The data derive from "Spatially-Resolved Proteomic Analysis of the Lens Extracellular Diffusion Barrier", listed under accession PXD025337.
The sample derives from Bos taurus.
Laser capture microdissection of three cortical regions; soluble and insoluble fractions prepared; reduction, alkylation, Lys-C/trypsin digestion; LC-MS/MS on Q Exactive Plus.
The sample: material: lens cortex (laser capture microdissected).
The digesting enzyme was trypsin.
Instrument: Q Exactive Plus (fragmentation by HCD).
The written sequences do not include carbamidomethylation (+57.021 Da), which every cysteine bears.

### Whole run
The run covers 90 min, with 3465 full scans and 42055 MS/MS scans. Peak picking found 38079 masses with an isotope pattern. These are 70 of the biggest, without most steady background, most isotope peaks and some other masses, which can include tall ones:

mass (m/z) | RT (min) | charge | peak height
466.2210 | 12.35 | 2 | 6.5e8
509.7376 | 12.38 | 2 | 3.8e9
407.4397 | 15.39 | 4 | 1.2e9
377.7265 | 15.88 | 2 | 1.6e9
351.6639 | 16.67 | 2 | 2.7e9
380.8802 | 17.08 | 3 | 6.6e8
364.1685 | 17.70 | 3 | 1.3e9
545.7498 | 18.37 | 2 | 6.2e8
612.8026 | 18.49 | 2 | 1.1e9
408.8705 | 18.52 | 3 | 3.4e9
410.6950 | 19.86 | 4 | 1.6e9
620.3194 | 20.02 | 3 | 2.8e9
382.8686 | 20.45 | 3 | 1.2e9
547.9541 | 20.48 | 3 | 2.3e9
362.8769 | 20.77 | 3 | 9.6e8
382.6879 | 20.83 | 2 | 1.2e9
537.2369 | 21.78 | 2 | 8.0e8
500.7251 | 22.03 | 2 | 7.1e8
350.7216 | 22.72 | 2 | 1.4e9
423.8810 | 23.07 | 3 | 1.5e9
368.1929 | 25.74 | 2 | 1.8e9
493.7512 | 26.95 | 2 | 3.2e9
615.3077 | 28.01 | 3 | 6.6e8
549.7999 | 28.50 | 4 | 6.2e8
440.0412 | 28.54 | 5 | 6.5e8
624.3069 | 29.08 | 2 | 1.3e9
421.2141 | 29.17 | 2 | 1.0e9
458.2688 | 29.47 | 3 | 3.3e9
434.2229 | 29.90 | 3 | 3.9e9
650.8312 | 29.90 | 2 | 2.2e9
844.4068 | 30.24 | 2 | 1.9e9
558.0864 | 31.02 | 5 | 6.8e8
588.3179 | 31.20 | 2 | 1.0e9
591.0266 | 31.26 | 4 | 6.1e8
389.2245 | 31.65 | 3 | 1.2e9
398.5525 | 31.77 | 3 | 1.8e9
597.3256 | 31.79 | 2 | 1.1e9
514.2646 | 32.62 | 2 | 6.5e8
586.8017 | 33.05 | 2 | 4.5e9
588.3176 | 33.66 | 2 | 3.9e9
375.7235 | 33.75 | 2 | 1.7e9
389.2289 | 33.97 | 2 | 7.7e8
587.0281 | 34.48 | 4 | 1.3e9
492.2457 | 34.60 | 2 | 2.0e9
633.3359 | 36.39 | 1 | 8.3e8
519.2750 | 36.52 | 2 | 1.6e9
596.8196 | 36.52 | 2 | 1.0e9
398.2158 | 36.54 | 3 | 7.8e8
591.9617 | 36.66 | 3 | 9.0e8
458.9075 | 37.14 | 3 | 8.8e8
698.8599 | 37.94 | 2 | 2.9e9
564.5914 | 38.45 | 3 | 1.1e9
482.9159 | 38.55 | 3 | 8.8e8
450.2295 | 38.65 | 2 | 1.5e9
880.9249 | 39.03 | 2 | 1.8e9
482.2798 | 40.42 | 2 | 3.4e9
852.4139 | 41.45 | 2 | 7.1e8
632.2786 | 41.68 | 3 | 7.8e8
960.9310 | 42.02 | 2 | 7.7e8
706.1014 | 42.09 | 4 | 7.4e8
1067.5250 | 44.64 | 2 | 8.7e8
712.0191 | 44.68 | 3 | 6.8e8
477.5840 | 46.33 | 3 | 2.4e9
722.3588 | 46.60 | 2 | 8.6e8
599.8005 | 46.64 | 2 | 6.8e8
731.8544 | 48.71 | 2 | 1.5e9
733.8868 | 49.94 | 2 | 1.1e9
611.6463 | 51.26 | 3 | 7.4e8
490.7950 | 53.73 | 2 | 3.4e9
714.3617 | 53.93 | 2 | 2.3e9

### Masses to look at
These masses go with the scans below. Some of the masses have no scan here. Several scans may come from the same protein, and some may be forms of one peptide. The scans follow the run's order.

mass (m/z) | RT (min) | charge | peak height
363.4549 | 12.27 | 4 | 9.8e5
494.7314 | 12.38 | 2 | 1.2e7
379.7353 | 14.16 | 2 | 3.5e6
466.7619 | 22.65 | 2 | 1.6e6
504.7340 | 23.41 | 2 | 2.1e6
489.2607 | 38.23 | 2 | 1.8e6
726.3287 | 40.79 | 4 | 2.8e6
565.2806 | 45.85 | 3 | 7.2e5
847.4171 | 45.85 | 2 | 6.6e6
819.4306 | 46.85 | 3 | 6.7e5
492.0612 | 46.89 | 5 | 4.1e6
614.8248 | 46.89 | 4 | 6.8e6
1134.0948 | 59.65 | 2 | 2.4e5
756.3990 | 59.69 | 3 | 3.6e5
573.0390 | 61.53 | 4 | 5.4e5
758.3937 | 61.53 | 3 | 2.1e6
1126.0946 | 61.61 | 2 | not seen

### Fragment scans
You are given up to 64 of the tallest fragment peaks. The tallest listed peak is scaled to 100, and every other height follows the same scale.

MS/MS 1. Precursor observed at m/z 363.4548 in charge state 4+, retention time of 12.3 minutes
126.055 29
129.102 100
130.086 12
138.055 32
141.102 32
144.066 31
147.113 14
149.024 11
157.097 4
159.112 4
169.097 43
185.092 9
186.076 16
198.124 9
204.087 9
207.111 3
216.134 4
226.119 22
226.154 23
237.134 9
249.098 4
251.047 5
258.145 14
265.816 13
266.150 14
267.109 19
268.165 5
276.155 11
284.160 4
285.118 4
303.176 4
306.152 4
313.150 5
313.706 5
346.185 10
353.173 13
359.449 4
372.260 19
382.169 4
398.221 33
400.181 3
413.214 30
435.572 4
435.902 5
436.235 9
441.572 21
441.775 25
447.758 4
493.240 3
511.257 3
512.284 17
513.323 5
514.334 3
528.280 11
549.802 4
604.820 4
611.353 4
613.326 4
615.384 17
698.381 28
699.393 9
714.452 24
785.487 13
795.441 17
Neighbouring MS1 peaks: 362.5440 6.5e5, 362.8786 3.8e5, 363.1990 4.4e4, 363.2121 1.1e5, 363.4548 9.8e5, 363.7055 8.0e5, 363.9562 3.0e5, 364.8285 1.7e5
Assignment: KPQSSKPSVVHEK
Estimated confidence: 99%
Ion assignments:
y1	147.113
y2	276.155
y3	413.214
y3^2+	207.111
y4	512.284
y5	611.353
y6	698.381
y7	795.441
y7^2+	398.221
y7^3+	265.816
y11^2+	613.326
y12^3+	441.572
b2	226.154
b5	528.280
b12^3+	435.572
y1-H2O	129.102
y1-NH3	130.086
y2-H2O	258.145
y11-NH3^2+	604.820
b3-NH3^2+	169.097
b5-NH3	511.257
internal-PSV-H2O	266.150
internal-PSV	284.160
internal-PQS	313.150
internal-PQSS	400.181
b12^3+ 13C	435.902

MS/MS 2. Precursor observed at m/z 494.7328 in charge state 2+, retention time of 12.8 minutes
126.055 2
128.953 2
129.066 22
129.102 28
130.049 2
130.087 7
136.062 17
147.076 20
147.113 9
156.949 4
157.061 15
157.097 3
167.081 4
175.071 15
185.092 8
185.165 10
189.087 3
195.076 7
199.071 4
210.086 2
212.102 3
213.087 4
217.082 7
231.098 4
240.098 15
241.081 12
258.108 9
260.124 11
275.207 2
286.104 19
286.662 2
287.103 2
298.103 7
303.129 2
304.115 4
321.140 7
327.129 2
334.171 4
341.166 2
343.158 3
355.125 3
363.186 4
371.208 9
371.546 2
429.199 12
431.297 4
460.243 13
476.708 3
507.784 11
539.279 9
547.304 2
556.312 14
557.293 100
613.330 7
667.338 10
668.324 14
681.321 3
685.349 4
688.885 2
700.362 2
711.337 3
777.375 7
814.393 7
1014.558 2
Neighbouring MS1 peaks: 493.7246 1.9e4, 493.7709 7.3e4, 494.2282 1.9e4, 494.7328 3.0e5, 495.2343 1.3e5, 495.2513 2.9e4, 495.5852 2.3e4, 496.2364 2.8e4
Assignment: SSEQPPSEK
Estimated confidence: 99%
Ion assignments:
y1	147.113
y3	363.186
y4	460.243
y5	557.293
y6	685.349
y7	814.393
b2	175.071
b3	304.115
y1-H2O	129.102
y1-NH3	130.087
y5-H2O	539.279
y6-H2O	667.338
y6-NH3	668.324
y6-H2O^2+	334.171
b2-H2O	157.061
b3-H2O	286.104
a2	147.076
internal-PS-CO	157.097
internal-PS-H2O	167.081
internal-PS	185.092
internal-SE-CO	189.087
internal-SE-H2O	199.071
internal-SE	217.082
internal-EQ-H2O	240.098
internal-EQ	258.108

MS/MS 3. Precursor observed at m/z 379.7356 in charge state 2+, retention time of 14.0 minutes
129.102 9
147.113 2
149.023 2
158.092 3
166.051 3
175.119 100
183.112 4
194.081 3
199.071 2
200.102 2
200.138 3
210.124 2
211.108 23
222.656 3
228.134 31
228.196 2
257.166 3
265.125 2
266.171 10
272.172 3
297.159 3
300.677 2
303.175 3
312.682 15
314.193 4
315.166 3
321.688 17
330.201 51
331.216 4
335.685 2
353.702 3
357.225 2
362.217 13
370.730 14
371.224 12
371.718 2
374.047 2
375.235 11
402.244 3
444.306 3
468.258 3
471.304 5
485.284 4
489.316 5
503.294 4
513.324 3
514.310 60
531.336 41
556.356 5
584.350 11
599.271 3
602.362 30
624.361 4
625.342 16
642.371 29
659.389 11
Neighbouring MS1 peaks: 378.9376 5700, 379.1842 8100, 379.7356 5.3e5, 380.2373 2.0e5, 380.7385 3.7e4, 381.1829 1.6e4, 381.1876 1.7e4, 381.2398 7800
Assignment: VGGTLRR
Estimated confidence: 35%
Runners-up: GVALSRR 20%
More than one sequence is compatible with the scan.
Ion assignments, assuming the first:
y1	175.119
y2	331.216
y3	444.306
y5	602.362
y6	659.389
y6^2+	330.201
b4	315.166
b6	584.350
y1-NH3	158.092
y2-NH3	314.193
y6-NH3	642.371
y6-NH3^2+	321.688
b4-H2O	297.159
a2	129.102
a6	556.356
p-H2O^2+	370.730
p-NH3^2+	371.224

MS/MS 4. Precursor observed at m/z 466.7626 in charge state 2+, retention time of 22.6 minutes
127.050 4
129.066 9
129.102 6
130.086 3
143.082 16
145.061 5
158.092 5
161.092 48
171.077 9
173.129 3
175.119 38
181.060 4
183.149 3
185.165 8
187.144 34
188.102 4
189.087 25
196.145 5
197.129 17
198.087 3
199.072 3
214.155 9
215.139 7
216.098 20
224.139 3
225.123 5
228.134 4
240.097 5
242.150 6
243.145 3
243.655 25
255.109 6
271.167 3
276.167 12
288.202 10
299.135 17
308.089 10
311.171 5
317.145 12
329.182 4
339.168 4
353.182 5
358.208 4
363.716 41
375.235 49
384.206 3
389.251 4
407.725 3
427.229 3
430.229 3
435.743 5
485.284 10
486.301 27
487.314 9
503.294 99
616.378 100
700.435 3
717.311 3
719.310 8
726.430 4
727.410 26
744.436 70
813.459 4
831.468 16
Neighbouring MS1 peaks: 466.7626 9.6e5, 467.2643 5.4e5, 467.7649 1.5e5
Assignment: unidentified

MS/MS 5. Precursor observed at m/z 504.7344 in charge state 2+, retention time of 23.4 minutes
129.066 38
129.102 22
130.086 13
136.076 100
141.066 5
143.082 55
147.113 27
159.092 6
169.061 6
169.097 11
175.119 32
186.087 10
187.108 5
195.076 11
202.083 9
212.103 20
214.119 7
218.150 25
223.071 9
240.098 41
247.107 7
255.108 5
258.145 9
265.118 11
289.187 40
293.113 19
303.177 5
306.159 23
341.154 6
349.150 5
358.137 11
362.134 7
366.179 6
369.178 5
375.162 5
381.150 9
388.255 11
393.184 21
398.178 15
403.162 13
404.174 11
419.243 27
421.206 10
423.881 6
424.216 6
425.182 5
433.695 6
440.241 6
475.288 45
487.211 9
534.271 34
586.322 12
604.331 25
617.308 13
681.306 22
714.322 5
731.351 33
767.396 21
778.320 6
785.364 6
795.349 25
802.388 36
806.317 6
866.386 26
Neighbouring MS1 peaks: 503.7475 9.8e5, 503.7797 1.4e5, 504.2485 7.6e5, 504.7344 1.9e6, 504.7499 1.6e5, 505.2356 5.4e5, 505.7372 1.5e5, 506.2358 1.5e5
Assignment: AAANM(+15.99)DLMR
Estimated confidence: 99%
Ion assignments:
y1	175.119
y2	306.159
y3	419.243
y4	534.271
y5	681.306
y5^2+	341.154
y6	795.349
y6^2+	398.178
y7	866.386
y7^2+	433.695
b2	143.082
b3	214.119
y5-CH4SO	617.308
y6-CH4SO	731.351
y6-NH3	778.320
y6-CH4SO^2+	366.179
y7-CH4SO	802.388
y7-NH3^2+	425.182

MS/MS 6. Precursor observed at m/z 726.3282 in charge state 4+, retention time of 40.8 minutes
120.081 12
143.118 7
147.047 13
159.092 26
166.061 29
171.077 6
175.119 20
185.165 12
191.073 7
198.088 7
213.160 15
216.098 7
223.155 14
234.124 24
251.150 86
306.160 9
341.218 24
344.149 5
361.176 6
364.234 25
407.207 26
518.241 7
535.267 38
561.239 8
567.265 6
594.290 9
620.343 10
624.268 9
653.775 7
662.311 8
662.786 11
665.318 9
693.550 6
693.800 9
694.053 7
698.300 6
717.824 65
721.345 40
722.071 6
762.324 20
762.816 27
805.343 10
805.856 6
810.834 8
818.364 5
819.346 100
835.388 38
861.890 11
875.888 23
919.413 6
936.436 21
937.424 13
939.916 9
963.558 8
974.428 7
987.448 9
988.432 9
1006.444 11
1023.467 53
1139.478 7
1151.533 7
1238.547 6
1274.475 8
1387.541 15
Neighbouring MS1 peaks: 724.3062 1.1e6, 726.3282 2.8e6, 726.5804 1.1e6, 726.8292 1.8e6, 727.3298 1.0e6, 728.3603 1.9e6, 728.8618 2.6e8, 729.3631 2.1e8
Assignment: no confident match

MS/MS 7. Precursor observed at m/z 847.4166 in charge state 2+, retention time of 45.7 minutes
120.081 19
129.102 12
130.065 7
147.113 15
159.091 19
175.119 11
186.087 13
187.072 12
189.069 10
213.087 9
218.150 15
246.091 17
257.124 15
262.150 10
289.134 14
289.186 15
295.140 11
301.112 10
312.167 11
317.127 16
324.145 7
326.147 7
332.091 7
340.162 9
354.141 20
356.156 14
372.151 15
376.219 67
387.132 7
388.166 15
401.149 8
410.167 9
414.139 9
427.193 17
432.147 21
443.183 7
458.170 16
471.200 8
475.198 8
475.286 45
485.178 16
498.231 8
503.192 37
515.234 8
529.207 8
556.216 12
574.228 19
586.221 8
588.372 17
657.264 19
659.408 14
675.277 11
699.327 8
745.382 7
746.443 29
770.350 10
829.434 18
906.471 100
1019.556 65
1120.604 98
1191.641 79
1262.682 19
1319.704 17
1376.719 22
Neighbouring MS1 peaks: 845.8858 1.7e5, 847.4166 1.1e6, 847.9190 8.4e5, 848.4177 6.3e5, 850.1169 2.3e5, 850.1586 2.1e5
Assignment: ADMGGAATICSAIVSAAK
Estimated confidence: 99%
Ion assignments:
y1	147.113
y2	218.150
y3	289.186
y4	376.219
y5	475.286
y6	588.372
y7	659.408
y8	746.443
y9	906.471
y10	1019.556
y11	1120.604
y12	1191.641
y13	1262.682
y14	1319.704
y15	1376.719
b2	187.072
b6	503.192
b7	574.228
b8	675.277
y1-H2O	129.102
y16-H2O^2+	745.382
b6-H2O	485.178
b7-H2O	556.216
b8-H2O	657.264
b9-H2O	770.350
a6	475.198
internal-GGA	186.087
internal-MG	189.069
internal-MGG	246.091
internal-GGAA	257.124
internal-MGGA	317.127

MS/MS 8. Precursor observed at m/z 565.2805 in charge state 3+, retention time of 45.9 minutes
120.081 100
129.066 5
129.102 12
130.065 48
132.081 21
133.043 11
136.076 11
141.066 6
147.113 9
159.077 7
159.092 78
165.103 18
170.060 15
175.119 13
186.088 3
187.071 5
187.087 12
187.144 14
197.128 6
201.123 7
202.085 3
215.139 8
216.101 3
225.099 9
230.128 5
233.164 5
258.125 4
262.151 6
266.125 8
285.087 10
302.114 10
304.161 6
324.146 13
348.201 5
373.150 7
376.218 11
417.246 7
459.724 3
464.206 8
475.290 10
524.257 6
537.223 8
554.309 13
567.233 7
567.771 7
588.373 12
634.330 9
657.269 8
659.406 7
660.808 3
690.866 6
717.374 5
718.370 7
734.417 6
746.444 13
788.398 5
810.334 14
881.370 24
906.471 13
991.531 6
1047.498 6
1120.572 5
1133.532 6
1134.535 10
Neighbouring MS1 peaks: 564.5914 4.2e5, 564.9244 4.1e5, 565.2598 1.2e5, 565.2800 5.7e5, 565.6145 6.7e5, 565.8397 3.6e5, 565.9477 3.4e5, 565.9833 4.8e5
The same neutral mass as scan 7, at another charge and at about the same time. Shared peaks include that scan's b2, y1, y4, y5, y6, y7, y8 and y9.
Assignment: ADMGGAATICSAIVSAAK
Estimated confidence: 90%
Ion assignments:
y1	147.113
y4	376.218
y5	475.290
y6	588.373
y7	659.406
y8	746.444
y9	906.471
b2	187.071
y1-H2O	129.102
y2-NH3	201.123
b8-H2O	657.269
a2	159.077
C(cam) immonium	133.043
Likely co-fragmented peptide: WDAWSGSNAYHIER [z=3] - y1 175.119, b2 302.114, y2 304.161, b3 373.150, y3 417.246, y4 554.309, y10 1133.532

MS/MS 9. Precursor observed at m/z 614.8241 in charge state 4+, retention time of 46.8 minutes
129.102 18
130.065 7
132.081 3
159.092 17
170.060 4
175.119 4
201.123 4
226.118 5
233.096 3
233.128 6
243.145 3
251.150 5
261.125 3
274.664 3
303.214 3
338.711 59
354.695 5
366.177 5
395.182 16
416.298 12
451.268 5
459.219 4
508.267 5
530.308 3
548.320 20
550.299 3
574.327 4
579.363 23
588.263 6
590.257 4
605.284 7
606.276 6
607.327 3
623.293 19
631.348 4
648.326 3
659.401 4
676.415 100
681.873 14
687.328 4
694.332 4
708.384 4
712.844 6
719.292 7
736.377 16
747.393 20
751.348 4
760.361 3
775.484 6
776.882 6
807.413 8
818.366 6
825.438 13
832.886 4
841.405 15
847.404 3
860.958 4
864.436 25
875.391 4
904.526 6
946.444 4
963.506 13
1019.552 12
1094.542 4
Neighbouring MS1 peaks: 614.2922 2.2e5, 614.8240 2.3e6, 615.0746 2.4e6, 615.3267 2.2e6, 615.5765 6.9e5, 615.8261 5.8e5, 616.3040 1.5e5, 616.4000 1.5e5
Assignment: WAHLDIAGVMTNKDEVPYLRK
Estimated confidence: 99%
Ion assignments:
y2	303.214
y3	416.298
y4	579.363
y5	676.415
y5^2+	338.711
y6	775.484
y7	904.526
y8	1019.552
y9^2+	574.327
y10^2+	631.348
y11^2+	681.873
y12^2+	747.393
y14^2+	825.438
y15^2+	860.958
b3	395.182
b4	508.267
b5	623.293
b6	736.377
b7	807.413
b8	864.436
b9	963.506
b10	1094.542
b14^2+	776.882
b15^2+	841.405
y1-H2O	129.102
b5-H2O	605.284
b15-NH3^2+	832.886
a6	708.384
internal-MT	233.096
internal-PY-CO	233.128
internal-NK	243.145
internal-HL	251.150
internal-PY	261.125
internal-HLD	366.177
internal-TNKD	459.219
internal-PYLR	530.308
W immonium	159.092

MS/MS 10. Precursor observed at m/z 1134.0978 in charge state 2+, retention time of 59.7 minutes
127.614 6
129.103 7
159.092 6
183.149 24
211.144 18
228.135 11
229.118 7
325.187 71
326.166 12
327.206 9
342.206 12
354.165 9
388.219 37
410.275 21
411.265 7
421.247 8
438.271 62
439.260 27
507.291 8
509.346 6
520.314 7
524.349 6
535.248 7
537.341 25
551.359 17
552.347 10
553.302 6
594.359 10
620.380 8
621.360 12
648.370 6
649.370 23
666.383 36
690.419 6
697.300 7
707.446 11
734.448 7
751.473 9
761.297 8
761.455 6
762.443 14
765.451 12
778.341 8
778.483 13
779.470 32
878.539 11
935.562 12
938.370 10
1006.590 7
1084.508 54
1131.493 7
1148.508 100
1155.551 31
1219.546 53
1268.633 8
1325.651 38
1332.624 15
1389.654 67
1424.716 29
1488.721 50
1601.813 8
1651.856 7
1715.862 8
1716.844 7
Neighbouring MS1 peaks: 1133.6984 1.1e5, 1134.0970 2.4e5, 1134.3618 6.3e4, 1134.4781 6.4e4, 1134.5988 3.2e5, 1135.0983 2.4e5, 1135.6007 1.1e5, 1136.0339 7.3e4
Assignment: LDLPINIVGLAPLCENM(+15.99)PSGK
Estimated confidence: 99%
Ion assignments:
y4	388.219
y5	535.248
y7	778.341
y8	938.370
y10	1148.508
y11	1219.546
y12	1332.624
y13	1389.654
y14	1488.721
y15	1601.813
y16	1715.862
b2	229.118
b3	342.206
b4	439.260
b5	552.347
b6	666.383
b7	779.470
b8	878.539
b9	935.562
y1-H2O	129.103
y10-CH4SO	1084.508
y10-NH3	1131.493
y11-CH4SO	1155.551
y12-CH4SO	1268.633
y13-CH4SO	1325.651
y14-CH4SO	1424.716
y16-CH4SO	1651.856
b4-H2O	421.247
b6-H2O	648.370
b7-H2O	761.455
b7-NH3	762.443
a5	524.349
a7	751.473
internal-LP-CO	183.149
internal-LP	211.144
internal-IN	228.135
internal-PIN	325.187
internal-LPIN	438.271
internal-PINIV	537.341
internal-PINIVG	594.359
internal-PLCENM(+15.99)	761.297

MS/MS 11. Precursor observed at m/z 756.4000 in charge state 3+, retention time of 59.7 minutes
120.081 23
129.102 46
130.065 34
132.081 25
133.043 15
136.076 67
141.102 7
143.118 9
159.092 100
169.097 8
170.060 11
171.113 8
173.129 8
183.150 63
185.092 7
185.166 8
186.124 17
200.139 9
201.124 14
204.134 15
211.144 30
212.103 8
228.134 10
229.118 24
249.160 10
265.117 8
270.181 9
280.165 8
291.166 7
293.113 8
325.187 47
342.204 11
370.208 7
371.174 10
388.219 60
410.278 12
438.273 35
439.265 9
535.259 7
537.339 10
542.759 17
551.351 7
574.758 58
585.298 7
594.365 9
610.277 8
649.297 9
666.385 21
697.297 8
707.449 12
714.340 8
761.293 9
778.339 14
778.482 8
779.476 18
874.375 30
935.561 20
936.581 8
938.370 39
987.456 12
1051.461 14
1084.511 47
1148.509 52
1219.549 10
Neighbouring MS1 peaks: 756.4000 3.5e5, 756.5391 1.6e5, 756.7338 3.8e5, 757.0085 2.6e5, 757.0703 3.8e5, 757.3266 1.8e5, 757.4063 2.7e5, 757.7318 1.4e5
The same neutral mass as scan 10, in a different charge state and at about the same time. Shared peaks include that scan's b7, b9, y4, y5, y7, y8, y10 and y11.
Assignment: LDLPINIVGLAPLCENM(+15.99)PSGK
Estimated confidence: 99%
Ion assignments:
y2	204.134
y3	291.166
y4	388.219
y5	535.259
y6	649.297
y7	778.339
y8	938.370
y9	1051.461
y10	1148.509
y10^2+	574.758
y11	1219.549
y11^2+	610.277
b2	229.118
b3	342.204
b6	666.385
b7	779.476
b9	935.561
y1-H2O	129.102
y2-H2O	186.124
y4-H2O	370.208
y6-CH4SO	585.298
y7-CH4SO	714.340
y8-CH4SO	874.375
y9-CH4SO	987.456
y10-CH4SO	1084.511
y10-CH4SO^2+	542.759
a2	201.124
internal-IVG	270.181
internal-PIN	325.187
internal-PLC	371.174
internal-LPIN	438.273
internal-PINIV	537.339
internal-PINIVG	594.365
internal-PLCENM(+15.99)	761.293
C(cam) immonium	133.043

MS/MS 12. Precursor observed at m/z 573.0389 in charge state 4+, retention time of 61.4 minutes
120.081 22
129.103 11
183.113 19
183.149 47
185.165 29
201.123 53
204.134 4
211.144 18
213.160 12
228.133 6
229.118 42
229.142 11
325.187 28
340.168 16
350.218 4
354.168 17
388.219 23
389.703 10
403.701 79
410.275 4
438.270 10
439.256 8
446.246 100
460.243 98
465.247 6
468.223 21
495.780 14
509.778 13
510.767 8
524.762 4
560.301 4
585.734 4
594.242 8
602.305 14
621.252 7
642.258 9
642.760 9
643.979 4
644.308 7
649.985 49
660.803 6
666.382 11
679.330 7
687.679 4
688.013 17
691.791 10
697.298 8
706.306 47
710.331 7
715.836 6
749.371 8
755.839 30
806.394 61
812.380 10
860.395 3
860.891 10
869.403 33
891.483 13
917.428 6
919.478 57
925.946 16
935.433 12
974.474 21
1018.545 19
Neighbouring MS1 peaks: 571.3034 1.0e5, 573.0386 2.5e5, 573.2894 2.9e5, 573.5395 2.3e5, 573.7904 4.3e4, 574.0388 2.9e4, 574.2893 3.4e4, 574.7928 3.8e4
Compared with scan 10, this peptide measures about 21.95 Da heavier. The peaks in common include that scan's b2, b4, b6 and y4.
Assignment: LDLPINIVGLAPLCENMPSGK + a calcium ion in place of two protons (+37.947 Da) (site open)
Estimated confidence: 90%
Ion assignments:
y2	204.134
y4	388.219
y10^2+	585.734
y11^2+	621.252
y13^2+	706.306
y14^2+	755.839
y15^2+	812.380
y16^2+	869.403
y17^2+	925.946
y18^2+	974.474
b2	229.118
b4	439.256
b6	666.382
y1-H2O	129.103
y13-H2O^2+	697.298
y16-H2O^2+	860.395
y16-NH3^2+	860.891
y17-NH3^2+	917.428
a2	201.123
internal-PIN	325.187
internal-LPIN	438.270

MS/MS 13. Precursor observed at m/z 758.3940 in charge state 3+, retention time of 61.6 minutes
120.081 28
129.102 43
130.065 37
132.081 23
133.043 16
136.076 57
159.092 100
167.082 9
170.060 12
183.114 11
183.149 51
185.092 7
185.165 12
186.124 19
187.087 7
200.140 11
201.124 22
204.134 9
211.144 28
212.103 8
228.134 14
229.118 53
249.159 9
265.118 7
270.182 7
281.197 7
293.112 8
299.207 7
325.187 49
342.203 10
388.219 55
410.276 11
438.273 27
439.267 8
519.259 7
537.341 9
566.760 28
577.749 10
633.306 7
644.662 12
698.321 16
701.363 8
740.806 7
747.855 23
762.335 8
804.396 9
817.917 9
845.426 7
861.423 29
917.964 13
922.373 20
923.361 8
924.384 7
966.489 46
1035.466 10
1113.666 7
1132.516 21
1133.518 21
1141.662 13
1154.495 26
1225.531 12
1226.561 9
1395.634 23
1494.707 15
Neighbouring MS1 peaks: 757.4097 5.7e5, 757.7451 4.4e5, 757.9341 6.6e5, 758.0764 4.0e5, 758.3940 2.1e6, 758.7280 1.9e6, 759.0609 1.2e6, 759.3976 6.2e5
Assignment: no confident match

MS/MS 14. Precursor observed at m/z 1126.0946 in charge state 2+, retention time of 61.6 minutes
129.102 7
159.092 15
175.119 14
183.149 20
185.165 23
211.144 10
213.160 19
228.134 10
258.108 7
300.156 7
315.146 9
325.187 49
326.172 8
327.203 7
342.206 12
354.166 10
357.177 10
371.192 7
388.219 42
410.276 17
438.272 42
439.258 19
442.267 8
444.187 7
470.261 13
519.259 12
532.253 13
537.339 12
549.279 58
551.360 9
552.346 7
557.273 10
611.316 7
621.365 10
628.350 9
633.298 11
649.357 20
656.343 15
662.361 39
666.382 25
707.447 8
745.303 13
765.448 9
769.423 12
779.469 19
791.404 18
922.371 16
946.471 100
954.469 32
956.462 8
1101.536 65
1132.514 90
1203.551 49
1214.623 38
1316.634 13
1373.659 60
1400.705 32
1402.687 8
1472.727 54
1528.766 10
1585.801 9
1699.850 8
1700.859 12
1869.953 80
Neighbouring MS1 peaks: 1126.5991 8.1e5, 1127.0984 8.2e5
Against scan 11, this peptide measures about 16.00 Da lighter. Shared peaks include that scan's b3, b6, b7 and y4. Moved by the same mass: scan 11's y5 to 519.259, y6 to 633.298, y8 to 922.371, y10 to 1132.514, y11 to 1203.551.
Assignment: LDLPINIVGLAPLCENMPSGK
Estimated confidence: 99%
Ion assignments:
y4	388.219
y5	519.259
y6	633.298
y8	922.371
y10	1132.514
y11	1203.551
y12	1316.634
y13	1373.659
y14	1472.727
y15	1585.801
y16	1699.850
b3	342.206
b4	439.258
b5	552.346
b6	666.382
b7	779.469
y1-H2O	129.102
y4-NH3	371.192
b6-NH3	649.357
internal-PIN	325.187
internal-DLP	326.172
internal-NIV	327.203
internal-LPIN	438.272
internal-PINIV	537.339
internal-PLCENM	745.303
y16 13C	1700.859

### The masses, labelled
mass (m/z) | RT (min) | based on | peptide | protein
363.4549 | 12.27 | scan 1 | KPQSSKPSVVHEK | CAST
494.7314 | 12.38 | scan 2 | SSEQPPSEK | CAST
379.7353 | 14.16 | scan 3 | VGGTLRR (only a guess) | -
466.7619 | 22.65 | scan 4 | unknown | -
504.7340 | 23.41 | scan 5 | AAANM(+15.99)DLMR | LAP3
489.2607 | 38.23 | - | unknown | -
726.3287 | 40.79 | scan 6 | unknown | -
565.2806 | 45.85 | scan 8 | ADMGGAATICSAIVSAAK | LAP3
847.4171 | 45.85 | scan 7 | ADMGGAATICSAIVSAAK | LAP3
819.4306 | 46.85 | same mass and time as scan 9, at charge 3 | WAHLDIAGVMTNKDEVPYLRK | LAP3
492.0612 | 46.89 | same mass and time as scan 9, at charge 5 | WAHLDIAGVMTNKDEVPYLRK | LAP3
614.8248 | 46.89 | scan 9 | WAHLDIAGVMTNKDEVPYLRK | LAP3
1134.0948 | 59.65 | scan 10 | LDLPINIVGLAPLCENM(+15.99)PSGK | LAP3
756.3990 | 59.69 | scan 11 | LDLPINIVGLAPLCENM(+15.99)PSGK | LAP3
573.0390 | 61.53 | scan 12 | LDLPINIVGLAPLCENMPSGK + a calcium ion in place of two protons (+37.947 Da) (site open) | LAP3
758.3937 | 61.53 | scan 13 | unknown | -
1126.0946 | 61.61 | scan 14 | LDLPINIVGLAPLCENMPSGK | LAP3

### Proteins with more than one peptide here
- Scans 1 and 2: 2 peptides of Calpastatin (CAST, P20811). These scans cover residues 16-28 and 65-73 of its 705 residues.
- Scans 5, 7, 8, 9, 10, 11, 12 and 14: 4 peptides of Cytosol aminopeptidase (LAP3, P00727). These scans cover residues 295-342 and 477-497 of its 519 residues.